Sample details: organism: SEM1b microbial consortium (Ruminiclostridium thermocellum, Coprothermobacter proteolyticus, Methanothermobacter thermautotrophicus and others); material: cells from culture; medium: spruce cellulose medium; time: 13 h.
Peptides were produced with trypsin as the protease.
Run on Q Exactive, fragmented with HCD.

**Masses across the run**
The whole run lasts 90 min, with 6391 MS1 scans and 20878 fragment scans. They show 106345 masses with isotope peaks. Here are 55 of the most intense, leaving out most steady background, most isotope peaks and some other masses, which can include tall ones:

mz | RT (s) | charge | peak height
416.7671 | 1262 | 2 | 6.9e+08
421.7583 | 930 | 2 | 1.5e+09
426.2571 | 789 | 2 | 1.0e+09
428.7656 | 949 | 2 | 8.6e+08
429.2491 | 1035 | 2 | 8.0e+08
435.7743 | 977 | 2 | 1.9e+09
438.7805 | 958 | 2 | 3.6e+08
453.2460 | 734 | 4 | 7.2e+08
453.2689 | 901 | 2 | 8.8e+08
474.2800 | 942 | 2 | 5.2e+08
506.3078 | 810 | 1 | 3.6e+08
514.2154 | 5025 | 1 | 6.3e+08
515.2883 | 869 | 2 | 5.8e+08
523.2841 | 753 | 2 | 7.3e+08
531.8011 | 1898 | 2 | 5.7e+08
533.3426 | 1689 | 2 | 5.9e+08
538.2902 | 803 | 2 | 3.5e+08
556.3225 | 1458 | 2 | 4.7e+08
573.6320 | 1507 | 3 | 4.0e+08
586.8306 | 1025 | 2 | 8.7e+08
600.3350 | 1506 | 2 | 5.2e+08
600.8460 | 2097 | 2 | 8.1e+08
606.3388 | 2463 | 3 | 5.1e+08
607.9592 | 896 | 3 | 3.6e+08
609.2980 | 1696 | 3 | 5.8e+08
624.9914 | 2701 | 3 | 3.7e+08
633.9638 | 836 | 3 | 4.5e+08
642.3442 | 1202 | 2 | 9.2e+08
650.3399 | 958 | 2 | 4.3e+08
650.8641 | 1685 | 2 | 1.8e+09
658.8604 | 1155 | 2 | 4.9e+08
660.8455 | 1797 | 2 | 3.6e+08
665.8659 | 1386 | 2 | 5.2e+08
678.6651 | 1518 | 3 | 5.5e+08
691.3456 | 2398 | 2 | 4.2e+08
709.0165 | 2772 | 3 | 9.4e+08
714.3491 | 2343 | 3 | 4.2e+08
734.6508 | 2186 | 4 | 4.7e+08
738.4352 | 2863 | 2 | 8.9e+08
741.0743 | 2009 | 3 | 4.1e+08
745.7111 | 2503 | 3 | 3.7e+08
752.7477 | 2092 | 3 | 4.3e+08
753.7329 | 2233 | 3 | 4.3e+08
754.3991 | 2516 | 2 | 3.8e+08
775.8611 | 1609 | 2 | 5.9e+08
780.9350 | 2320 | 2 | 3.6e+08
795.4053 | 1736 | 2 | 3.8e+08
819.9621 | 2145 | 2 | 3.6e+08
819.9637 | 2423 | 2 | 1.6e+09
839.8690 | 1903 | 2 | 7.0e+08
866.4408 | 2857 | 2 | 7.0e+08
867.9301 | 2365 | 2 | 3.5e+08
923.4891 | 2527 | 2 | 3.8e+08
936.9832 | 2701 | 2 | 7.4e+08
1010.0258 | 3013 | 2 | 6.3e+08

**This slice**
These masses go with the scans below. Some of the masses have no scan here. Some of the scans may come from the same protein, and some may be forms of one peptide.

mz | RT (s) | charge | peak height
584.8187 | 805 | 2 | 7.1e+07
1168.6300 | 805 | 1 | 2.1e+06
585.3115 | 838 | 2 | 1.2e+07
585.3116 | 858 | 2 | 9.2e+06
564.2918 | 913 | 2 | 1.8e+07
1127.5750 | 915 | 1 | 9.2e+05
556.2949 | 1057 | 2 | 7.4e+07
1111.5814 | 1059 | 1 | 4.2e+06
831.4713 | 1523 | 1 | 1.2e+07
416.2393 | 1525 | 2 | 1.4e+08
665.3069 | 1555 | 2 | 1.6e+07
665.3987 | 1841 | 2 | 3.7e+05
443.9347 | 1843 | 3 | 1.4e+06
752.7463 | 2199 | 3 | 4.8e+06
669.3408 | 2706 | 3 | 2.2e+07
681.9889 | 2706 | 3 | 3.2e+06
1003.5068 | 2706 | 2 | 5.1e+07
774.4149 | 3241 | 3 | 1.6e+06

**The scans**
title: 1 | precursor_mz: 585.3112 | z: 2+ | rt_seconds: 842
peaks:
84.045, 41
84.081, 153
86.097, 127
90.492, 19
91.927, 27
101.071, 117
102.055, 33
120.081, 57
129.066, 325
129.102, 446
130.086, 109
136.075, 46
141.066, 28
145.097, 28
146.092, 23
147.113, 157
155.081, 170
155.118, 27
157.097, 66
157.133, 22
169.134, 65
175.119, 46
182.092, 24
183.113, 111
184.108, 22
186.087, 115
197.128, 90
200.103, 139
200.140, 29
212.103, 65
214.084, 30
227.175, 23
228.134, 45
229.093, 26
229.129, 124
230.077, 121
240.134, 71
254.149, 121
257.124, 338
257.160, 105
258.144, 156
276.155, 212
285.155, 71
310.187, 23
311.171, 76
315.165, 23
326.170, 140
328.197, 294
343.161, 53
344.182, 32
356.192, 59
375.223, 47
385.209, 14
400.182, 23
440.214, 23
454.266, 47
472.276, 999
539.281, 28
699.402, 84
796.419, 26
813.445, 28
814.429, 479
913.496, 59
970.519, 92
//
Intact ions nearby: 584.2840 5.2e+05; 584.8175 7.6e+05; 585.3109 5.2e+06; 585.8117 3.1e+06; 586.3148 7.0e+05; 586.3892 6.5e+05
Candidates:
1. AGAGVN[Deamidated]NIPVEK | 0.95
Fragment assignments: 147.11 y1 +K | 276.16 y2 +E | 375.22 y3 +V | 472.28 y4 +P | 699.40 y6 +NI | 814.43 y7 +N[Deamidated] | 913.50 y8 +V | 970.52 y9 +G | 129.07 b2 +AG | 200.10 b3 +A | 257.12 b4 +G | 356.19 b5 +V | 129.10 y1-H2O | 130.09 y1-NH3 | 258.14 y2-H2O | 454.27 y4-H2O | 796.42 y7-H2O | 182.09 b3-H2O | 101.07 a2 | 229.13 a4 | 328.20 a5 | 157.10 GV internal | 169.13 PV-CO internal | 186.09 GAG internal | 197.13 PV internal | 200.14 NI-CO internal | 228.13 NI internal | 230.08 N[Deamidated]N internal | 285.16 GAGV internal | 326.17 PVE internal | 343.16 N[Deamidated]NI internal | 440.21 N[Deamidated]NIP internal | 84.05 imm. E-H2O | 84.08 imm. K-NH3 | 86.10 imm. L/I | 102.06 imm. E

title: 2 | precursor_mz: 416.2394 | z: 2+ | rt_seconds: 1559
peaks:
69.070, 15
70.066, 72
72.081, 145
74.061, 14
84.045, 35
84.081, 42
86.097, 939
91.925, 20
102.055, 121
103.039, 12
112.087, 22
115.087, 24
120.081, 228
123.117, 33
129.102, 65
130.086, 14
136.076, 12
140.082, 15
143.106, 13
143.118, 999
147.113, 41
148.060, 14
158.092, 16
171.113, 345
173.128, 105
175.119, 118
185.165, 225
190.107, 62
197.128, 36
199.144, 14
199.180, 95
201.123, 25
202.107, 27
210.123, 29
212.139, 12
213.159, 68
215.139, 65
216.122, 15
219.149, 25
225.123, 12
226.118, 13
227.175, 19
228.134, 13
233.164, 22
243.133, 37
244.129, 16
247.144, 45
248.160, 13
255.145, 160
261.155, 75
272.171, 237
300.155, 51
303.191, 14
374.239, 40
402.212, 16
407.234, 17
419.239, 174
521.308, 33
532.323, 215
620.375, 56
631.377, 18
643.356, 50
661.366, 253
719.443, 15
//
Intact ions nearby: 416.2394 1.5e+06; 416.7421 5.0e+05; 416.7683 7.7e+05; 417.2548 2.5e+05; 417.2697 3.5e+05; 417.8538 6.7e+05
Candidates:
1. GLELFPR | 0.99
Fragment assignments: 175.12 y1 +R | 272.17 y2 +P | 419.24 y3 +F | 532.32 y4 +L | 661.37 y5 +E | 171.11 b2 +GL | 300.16 b3 +E | 158.09 y1-NH3 | 255.15 y2-NH3 | 402.21 y3-NH3 | 643.36 y5-H2O | 143.12 a2 | 407.23 prec-H2O^2 | 215.14 LE-CO internal | 225.12 LE-H2O internal | 243.13 LE internal | 70.07 imm. P | 84.05 imm. E-H2O | 86.10 imm. L/I | 102.06 imm. E | 112.09 imm. R-NH3 | 120.08 imm. F

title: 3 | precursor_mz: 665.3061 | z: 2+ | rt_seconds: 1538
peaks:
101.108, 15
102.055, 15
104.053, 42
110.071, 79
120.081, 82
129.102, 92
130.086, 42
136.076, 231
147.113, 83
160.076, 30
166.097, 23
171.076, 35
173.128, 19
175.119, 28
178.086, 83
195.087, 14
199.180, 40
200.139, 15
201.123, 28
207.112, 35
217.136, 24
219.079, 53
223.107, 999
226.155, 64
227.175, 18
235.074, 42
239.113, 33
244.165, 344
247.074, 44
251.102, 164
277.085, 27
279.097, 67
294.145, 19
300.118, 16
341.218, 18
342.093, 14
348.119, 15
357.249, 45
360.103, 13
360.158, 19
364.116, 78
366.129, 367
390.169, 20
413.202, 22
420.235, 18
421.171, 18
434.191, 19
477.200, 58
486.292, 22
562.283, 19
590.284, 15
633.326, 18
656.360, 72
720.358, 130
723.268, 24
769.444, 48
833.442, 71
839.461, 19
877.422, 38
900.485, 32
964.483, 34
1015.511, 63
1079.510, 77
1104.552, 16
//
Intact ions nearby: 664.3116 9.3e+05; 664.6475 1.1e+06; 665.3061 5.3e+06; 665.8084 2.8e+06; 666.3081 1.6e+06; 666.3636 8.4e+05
Candidates:
1. SYDMLSM[Oxidation]ELPK | 0.99
Fragment assignments: 147.11 y1 +K | 244.17 y2 +P | 357.25 y3 +L | 486.29 y4 +E | 633.33 y5 +M[Oxidation] | 720.36 y6 +S | 833.44 y7 +L | 964.48 y8 +M | 1079.51 y9 +D | 251.10 b2 +SY | 366.13 b3 +D | 129.10 y1-H2O | 130.09 y1-NH3 | 226.16 y2-H2O | 656.36 y6-CH4SO | 769.44 y7-CH4SO | 900.49 y8-CH4SO | 1015.51 y9-CH4SO | 348.12 b3-H2O | 223.11 a2 | 173.13 LS-CO internal | 201.12 LS internal | 219.08 DM-CO internal | 235.07 SM[Oxidation] internal | 247.07 DM internal | 277.09 M[Oxidation]E internal | 279.10 YD internal | 360.16 DML internal | 364.12 SM[Oxidation]E internal | 390.17 M[Oxidation]EL internal | 477.20 LSM[Oxidation]E internal | 101.11 imm. K | 102.06 imm. E | 104.05 imm. M | 136.08 imm. Y

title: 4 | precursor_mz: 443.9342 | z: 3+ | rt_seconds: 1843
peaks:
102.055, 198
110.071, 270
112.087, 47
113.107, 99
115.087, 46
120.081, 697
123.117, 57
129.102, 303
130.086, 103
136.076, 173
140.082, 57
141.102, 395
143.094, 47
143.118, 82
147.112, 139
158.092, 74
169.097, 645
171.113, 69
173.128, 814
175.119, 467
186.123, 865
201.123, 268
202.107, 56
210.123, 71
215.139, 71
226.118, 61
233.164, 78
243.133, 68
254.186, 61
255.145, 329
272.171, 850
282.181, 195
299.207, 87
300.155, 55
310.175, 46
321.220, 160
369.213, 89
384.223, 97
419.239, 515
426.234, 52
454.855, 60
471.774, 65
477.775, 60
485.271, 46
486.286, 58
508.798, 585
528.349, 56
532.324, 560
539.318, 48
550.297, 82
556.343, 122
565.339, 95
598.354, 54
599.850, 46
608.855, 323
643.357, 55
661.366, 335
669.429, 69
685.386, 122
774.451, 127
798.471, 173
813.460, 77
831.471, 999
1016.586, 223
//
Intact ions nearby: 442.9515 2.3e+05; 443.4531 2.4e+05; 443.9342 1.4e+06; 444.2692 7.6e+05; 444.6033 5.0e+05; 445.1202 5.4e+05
Relative to scan 2, the neutral mass is about 498.32 Da heavier. The peaks in common include scan 2's y1, y2, y3, y4 and y5. Shifted by that mass: scan 2's b2 to 669.43 (b6 here), b3 to 798.47 (b7 here).
Candidates:
1. ISLK[Carbamidomethyl]GLELFPR | 0.90
Fragment assignments: 175.12 y1 +R | 272.17 y2 +P | 419.24 y3 +F | 210.12 y3^2 | 532.32 y4 +L | 661.37 y5 +E | 774.45 y6 +L | 831.47 y7 +G | 1016.59 y8 +K[Carbamidomethyl] | 508.80 y8^2 | 565.34 y9^2 +L | 608.86 y10^2 +S | 201.12 b2 +IS | 556.34 b5 +LK[Carbamidomethyl]G | 669.43 b6 +L | 798.47 b7 +E | 158.09 y1-NH3 | 255.15 y2-NH3 | 643.36 y5-H2O | 813.46 y7-H2O | 599.85 y10-H2O^2 | 539.32 b5-NH3 | 173.13 a2 | 528.35 a5 | 143.12 GL-CO internal | 171.11 GL internal | 215.14 LE-CO internal | 243.13 LE internal | 299.21 LK[Carbamidomethyl] internal | 300.16 GLE internal | 485.27 K[Carbamidomethyl]GLE internal | 102.06 imm. E | 112.09 imm. R-NH3 | 120.08 imm. F

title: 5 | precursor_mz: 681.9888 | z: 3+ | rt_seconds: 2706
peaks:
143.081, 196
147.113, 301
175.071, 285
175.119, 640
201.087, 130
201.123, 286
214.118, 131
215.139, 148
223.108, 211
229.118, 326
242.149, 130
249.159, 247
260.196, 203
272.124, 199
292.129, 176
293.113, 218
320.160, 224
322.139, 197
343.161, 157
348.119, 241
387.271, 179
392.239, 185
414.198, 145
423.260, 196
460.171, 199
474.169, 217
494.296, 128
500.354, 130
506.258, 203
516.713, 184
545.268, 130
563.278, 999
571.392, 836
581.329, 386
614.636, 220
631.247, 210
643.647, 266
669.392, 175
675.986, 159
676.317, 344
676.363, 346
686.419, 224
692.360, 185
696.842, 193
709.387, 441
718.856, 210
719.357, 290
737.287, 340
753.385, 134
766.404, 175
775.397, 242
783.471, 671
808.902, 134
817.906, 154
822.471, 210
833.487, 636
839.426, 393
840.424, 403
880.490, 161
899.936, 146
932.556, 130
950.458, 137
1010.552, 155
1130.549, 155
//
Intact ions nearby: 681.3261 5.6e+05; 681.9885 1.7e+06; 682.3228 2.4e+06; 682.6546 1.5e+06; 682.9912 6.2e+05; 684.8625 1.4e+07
Candidates:
1. DSYEIATEISNPDAILVR and a calcium ion in place of two protons (+37.947 Da), position not fixed by the fragments | 0.40
Fragment assignments: 175.12 y1 +R | 387.27 y3 +LV | 500.35 y4 +I | 571.39 y5 +A | 686.42 y6 +D | 783.47 y7 +P | 392.24 y7^2 | 718.86 y13^2 | 775.40 y14^2 +I | 614.64 y16^3 +YE | 643.65 y17^3 +S | 669.39 y6-NH3 | 880.49 y8-NH3 | 348.12 b3-H2O | 175.07 a2 | 675.99 prec-H2O^3 | 676.32 prec-NH3^3 | 719.36 y13^2 M+1

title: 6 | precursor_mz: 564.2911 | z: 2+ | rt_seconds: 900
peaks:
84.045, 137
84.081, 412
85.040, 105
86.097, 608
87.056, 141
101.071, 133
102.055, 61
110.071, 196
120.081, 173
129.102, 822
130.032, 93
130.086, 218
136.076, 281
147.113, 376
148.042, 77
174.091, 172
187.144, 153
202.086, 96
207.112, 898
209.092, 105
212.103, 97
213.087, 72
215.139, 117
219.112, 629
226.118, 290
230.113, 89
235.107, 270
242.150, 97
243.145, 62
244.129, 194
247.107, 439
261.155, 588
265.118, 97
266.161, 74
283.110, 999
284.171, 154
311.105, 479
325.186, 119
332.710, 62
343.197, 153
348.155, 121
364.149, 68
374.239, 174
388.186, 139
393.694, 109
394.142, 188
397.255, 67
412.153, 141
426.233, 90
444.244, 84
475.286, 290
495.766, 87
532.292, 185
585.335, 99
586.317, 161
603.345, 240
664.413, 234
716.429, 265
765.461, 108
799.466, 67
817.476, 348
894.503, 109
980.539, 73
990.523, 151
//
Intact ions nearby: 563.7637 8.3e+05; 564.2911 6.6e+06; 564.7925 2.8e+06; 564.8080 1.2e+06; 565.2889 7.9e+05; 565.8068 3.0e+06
Candidates:
1. M[Oxidation]YTIQTLNK | 0.99
Fragment assignments: 147.11 y1 +K | 261.16 y2 +N | 374.24 y3 +L | 475.29 y4 +T | 603.35 y5 +Q | 716.43 y6 +I | 817.48 y7 +T | 980.54 y8 +Y | 311.11 b2 +M[Oxidation]Y | 412.15 b3 +T | 129.10 y1-H2O | 130.09 y1-NH3 | 243.15 y2-H2O | 244.13 y2-NH3 | 585.34 y5-H2O | 586.32 y5-NH3 | 799.47 y7-H2O | 247.11 b2-CH4SO | 348.16 b3-CH4SO | 394.14 b3-H2O | 283.11 a2 | 532.29 prec-CH4SO^2 | 187.14 TI-CO internal | 212.10 QT-H2O internal | 215.14 TI internal | 230.11 QT internal | 242.15 IQ internal | 265.12 YT internal | 325.19 TIQ-H2O internal | 343.20 TIQ internal | 444.24 TIQT internal | 84.05 imm. Q-NH3 | 84.08 imm. K-NH3 | 86.10 imm. L/I | 87.06 imm. N | 101.07 imm. Q | 136.08 imm. Y
Probable second peptide in the scan: SFETPAVLHK, charge 2, m/z 564.81; its peaks: 235.11 b2 | 284.17 y2 | 364.15 b3 | 397.26 y3 | 664.41 y6 | 765.46 y7 | 894.50 y8

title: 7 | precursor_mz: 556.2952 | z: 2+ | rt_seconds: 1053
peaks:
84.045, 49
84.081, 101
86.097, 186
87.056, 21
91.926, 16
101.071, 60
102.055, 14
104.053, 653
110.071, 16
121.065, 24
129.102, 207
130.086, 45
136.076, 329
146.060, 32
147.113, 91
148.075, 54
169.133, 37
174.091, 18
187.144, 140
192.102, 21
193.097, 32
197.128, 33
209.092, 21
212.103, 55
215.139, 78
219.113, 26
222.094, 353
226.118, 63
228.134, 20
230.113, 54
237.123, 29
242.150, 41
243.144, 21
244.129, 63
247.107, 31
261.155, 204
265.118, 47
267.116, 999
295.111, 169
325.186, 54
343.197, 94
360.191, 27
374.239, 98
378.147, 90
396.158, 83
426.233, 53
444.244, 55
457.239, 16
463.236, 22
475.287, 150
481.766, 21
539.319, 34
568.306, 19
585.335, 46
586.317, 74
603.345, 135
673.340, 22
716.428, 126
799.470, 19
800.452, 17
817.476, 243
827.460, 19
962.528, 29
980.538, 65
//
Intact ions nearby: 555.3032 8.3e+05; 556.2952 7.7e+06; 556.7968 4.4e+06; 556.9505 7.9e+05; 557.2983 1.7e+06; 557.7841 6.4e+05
Against scan 6, this peptide measures about 15.99 Da lighter. The peaks in common include that scan's y1, y2, y3, y4, y5, y6, y7 and y8. Shifted by that mass: that scan's b2 to 295.11, b3 to 396.16.
Candidates:
1. MYTIQTLNK | 0.99
Fragment assignments: 147.11 y1 +K | 261.16 y2 +N | 374.24 y3 +L | 475.29 y4 +T | 603.35 y5 +Q | 716.43 y6 +I | 817.48 y7 +T | 980.54 y8 +Y | 295.11 b2 +MY | 396.16 b3 +T | 129.10 y1-H2O | 130.09 y1-NH3 | 243.14 y2-H2O | 244.13 y2-NH3 | 585.34 y5-H2O | 586.32 y5-NH3 | 799.47 y7-H2O | 800.45 y7-NH3 | 962.53 y8-H2O | 481.77 y8-H2O^2 | 378.15 b3-H2O | 267.12 a2 | 187.14 TI-CO internal | 197.13 TI-H2O internal | 212.10 QT-H2O internal | 215.14 TI internal | 228.13 LN internal | 230.11 QT internal | 237.12 YT-CO internal | 242.15 IQ internal | 247.11 YT-H2O internal | 265.12 YT internal | 325.19 TIQ-H2O internal | 343.20 TIQ internal | 444.24 TIQT internal | 457.24 QTLN internal | 84.05 imm. Q-NH3 | 84.08 imm. K-NH3 | 86.10 imm. L/I | 87.06 imm. N | 101.07 imm. Q | 104.05 imm. M | 136.08 imm. Y

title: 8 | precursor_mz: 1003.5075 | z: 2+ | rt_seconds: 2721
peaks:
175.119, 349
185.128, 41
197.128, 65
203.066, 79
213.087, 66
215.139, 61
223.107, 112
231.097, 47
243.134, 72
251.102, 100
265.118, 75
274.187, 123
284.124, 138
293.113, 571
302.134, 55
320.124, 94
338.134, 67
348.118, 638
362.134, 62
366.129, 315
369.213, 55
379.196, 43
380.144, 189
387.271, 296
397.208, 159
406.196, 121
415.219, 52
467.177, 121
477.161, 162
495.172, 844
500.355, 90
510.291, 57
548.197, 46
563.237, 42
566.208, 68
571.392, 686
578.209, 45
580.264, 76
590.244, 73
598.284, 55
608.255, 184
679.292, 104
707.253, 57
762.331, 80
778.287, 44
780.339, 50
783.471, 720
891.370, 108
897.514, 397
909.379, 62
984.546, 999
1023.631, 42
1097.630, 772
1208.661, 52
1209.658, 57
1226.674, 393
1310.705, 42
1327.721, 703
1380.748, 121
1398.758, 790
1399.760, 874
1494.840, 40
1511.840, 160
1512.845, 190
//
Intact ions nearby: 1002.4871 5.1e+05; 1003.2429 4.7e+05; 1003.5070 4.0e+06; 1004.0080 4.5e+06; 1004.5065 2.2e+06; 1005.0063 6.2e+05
Candidates:
1. DSYEIATEISNPDAILVR | 0.99
Fragment assignments: 175.12 y1 +R | 274.19 y2 +V | 387.27 y3 +L | 500.36 y4 +I | 571.39 y5 +A | 783.47 y7 +PD | 897.51 y8 +N | 984.55 y9 +S | 1097.63 y10 +I | 1226.67 y11 +E | 1327.72 y12 +T | 1398.76 y13 +A | 1511.84 y14 +I | 203.07 b2 +DS | 366.13 b3 +Y | 495.17 b4 +E | 608.26 b5 +I | 679.29 b6 +A | 780.34 b7 +T | 909.38 b8 +E | 1208.66 y11-H2O | 1310.71 y12-NH3 | 1380.75 y13-H2O | 348.12 b3-H2O | 477.16 b4-H2O | 590.24 b5-H2O | 762.33 b7-H2O | 891.37 b8-H2O | 338.13 a3 | 467.18 a4 | 580.26 a5 | 185.13 IA internal | 213.09 PD internal | 215.14 EI-CO internal | 223.11 SY-CO internal | 231.10 TE internal | 243.13 EI internal | 251.10 SY internal | 265.12 YE-CO internal | 284.12 PDA internal | 293.11 YE internal | 302.13 ATE internal | 362.13 SYE-H2O internal | 380.14 SYE internal | 397.21 PDAI internal | 406.20 YEI internal | 415.22 EIAT internal | 510.29 PDAIL internal | 1209.66 y11-H2O M+1 | 1399.76 y13 M+1 | 1512.85 y14 M+1

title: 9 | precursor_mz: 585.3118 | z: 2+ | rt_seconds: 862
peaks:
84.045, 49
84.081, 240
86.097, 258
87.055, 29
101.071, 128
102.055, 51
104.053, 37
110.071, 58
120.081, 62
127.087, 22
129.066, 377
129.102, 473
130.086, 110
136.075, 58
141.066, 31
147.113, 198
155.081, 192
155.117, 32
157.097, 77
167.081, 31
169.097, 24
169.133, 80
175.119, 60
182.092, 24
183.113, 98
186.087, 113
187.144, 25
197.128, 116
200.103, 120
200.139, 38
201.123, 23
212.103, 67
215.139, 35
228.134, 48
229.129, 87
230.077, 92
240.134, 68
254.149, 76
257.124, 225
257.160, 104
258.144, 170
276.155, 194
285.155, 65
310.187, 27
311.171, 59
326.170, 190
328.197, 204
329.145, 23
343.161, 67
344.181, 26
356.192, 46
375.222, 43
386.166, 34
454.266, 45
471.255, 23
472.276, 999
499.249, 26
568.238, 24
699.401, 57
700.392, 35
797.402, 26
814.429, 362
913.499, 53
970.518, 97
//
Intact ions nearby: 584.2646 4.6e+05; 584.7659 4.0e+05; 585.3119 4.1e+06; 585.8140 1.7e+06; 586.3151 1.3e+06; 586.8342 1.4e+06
The same precursor as scan 1 and at about the same time. Recurring here: that scan's y1, y2, y3, y4, y6, y7, y8 and y9.
Candidates:
1. AGAGVN[Deamidated]NIPVEK | 0.80
2. AGAGVNN[Deamidated]IPVEK | 0.20
Same sequence; the site is what is uncertain.
Fragment assignments for the leading candidate: 147.11 y1 +K | 276.16 y2 +E | 375.22 y3 +V | 472.28 y4 +P | 699.40 y6 +NI | 814.43 y7 +N[Deamidated] | 913.50 y8 +V | 970.52 y9 +G | 129.07 b2 +AG | 200.10 b3 +A | 257.12 b4 +G | 356.19 b5 +V | 129.10 y1-H2O | 130.09 y1-NH3 | 258.14 y2-H2O | 454.27 y4-H2O | 797.40 y7-NH3 | 182.09 b3-H2O | 568.24 b7-NH3 | 101.07 a2 | 229.13 a4 | 328.20 a5 | 157.10 GV internal | 169.13 PV-CO internal | 186.09 GAG internal | 197.13 PV internal | 200.14 NI-CO internal | 228.13 NI internal | 230.08 N[Deamidated]N internal | 285.16 GAGV internal | 326.17 PVE internal | 329.15 VN[Deamidated]N internal | 343.16 N[Deamidated]NI internal | 386.17 GVN[Deamidated]N internal | 84.05 imm. E-H2O | 84.08 imm. K-NH3 | 86.10 imm. L/I | 87.06 imm. N | 102.06 imm. E

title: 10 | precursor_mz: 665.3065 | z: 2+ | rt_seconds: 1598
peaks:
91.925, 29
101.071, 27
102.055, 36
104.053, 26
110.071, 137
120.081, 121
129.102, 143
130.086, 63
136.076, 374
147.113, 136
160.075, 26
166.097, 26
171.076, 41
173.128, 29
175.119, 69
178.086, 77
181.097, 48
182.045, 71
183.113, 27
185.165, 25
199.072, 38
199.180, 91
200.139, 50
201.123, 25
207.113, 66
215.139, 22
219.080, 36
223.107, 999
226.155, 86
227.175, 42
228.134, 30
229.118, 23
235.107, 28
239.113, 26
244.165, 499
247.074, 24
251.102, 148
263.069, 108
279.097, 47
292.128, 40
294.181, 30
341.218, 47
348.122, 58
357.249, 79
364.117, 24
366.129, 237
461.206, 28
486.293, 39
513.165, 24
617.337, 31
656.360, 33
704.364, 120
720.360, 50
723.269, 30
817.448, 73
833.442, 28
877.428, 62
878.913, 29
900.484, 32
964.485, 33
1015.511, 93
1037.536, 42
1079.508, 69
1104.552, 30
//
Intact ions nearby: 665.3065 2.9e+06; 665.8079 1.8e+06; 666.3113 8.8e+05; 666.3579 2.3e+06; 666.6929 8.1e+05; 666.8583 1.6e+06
The same precursor as scan 3. A modification may sit on another residue here, which would move the fragments between the two sites. Shared peaks include scan 3's b2, b3, y1, y2, y3, y4, y8 and y9.
Candidates:
1. SYDM[Oxidation]LSMELPK | 0.99
Fragment assignments: 147.11 y1 +K | 244.17 y2 +P | 357.25 y3 +L | 486.29 y4 +E | 617.34 y5 +M | 704.36 y6 +S | 817.45 y7 +L | 964.49 y8 +M[Oxidation] | 1079.51 y9 +D | 251.10 b2 +SY | 366.13 b3 +D | 513.17 b4 +M[Oxidation] | 129.10 y1-H2O | 130.09 y1-NH3 | 226.16 y2-H2O | 900.48 y8-CH4SO | 1015.51 y9-CH4SO | 348.12 b3-H2O | 223.11 a2 | 173.13 LS-CO internal | 183.11 LS-H2O internal | 201.12 LS internal | 219.08 SM internal | 263.07 DM[Oxidation] internal | 279.10 YD internal | 461.21 LSME internal | 102.06 imm. E | 104.05 imm. M | 136.08 imm. Y

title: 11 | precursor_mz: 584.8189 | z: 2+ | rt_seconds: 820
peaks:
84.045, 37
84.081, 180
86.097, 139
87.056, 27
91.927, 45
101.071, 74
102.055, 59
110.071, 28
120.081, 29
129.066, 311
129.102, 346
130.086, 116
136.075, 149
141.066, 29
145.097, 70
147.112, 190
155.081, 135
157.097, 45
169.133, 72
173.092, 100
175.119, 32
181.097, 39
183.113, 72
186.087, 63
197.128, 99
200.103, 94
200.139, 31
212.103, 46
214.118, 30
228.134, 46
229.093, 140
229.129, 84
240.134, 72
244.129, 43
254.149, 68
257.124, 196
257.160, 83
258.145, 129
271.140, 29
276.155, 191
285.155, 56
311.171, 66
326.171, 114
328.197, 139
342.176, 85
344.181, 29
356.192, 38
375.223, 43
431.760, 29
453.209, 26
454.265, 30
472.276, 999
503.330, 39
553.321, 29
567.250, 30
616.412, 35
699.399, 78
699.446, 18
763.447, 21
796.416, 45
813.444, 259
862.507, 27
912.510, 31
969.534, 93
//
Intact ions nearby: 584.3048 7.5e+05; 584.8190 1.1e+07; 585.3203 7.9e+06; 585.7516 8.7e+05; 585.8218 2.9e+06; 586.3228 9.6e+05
Compared with scan 1, the neutral mass is about 0.98 Da lighter. The peaks in common include scan 1's b3, b4, b5, y1, y2, y3, y4 and y6. Moved by the same mass: scan 1's y7 to 813.44, y8 to 912.51, y9 to 969.53.
Candidates:
1. AGAGVNNIPVEK | 0.99
Fragment assignments: 147.11 y1 +K | 276.16 y2 +E | 375.22 y3 +V | 472.28 y4 +P | 699.40 y6 +NI | 813.44 y7 +N | 912.51 y8 +V | 969.53 y9 +G | 129.07 b2 +AG | 200.10 b3 +A | 257.12 b4 +G | 356.19 b5 +V | 129.10 y1-H2O | 130.09 y1-NH3 | 258.15 y2-H2O | 454.27 y4-H2O | 796.42 y7-NH3 | 453.21 b6-NH3 | 567.25 b7-NH3 | 101.07 a2 | 229.13 a4 | 328.20 a5 | 157.10 GV internal | 169.13 PV-CO internal | 186.09 GAG internal | 197.13 PV internal | 200.14 NI-CO internal | 214.12 VN internal | 228.13 NI internal | 229.09 NN internal | 271.14 GVN internal | 285.16 GAGV internal | 326.17 PVE internal | 342.18 NNI internal | 84.05 imm. E-H2O | 84.08 imm. K-NH3 | 86.10 imm. L/I | 87.06 imm. N | 102.06 imm. E

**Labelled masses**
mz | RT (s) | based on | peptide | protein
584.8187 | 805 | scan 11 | AGAGVNNIPVEK | D-3-phosphoglycerate dehydrogenase (A3DJV2)
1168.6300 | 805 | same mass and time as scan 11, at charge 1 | AGAGVNNIPVEK | D-3-phosphoglycerate dehydrogenase (A3DJV2)
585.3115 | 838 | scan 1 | AGAGVN[Deamidated]NIPVEK | D-3-phosphoglycerate dehydrogenase (A3DJV2)
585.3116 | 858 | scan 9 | AGAGVN[Deamidated]NIPVEK (site uncertain) | D-3-phosphoglycerate dehydrogenase (A3DJV2)
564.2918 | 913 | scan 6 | M[Oxidation]YTIQTLNK | D-3-phosphoglycerate dehydrogenase (A3DJV2)
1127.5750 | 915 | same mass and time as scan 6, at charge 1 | M[Oxidation]YTIQTLNK | D-3-phosphoglycerate dehydrogenase (A3DJV2)
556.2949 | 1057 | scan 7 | MYTIQTLNK | D-3-phosphoglycerate dehydrogenase (A3DJV2)
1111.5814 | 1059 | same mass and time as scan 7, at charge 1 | MYTIQTLNK | D-3-phosphoglycerate dehydrogenase (A3DJV2)
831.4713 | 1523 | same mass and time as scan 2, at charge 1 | GLELFPR | D-3-phosphoglycerate dehydrogenase (A3DJV2)
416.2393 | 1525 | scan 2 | GLELFPR | D-3-phosphoglycerate dehydrogenase (A3DJV2)
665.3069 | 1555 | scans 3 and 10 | SYDMLSM[Oxidation]ELPK | D-3-phosphoglycerate dehydrogenase (A3DJV2)
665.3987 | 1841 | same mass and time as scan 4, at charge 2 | ISLK[Carbamidomethyl]GLELFPR | D-3-phosphoglycerate dehydrogenase (A3DJV2)
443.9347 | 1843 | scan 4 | ISLK[Carbamidomethyl]GLELFPR | D-3-phosphoglycerate dehydrogenase (A3DJV2)
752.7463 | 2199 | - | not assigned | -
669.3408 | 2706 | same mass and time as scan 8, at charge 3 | DSYEIATEISNPDAILVR | D-3-phosphoglycerate dehydrogenase (A3DJV2)
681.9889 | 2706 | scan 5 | DSYEIATEISNPDAILVR with a calcium ion in place of two protons (+37.947 Da) (unlocalised) (only a guess) | D-3-phosphoglycerate dehydrogenase (A3DJV2), if the peptide is right
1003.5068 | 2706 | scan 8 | DSYEIATEISNPDAILVR | D-3-phosphoglycerate dehydrogenase (A3DJV2)
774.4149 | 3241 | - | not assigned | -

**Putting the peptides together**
- Scans 1, 2, 3, 4, 6, 7, 8, 9, 10 and 11: 6 peptides of D-3-phosphoglycerate dehydrogenase (Cthe_3035, A3DJV2, Acetivibrio thermocellus). These scans cover residues 1-49 and 57-68 of its 391 residues. Scan 5 may belong here too.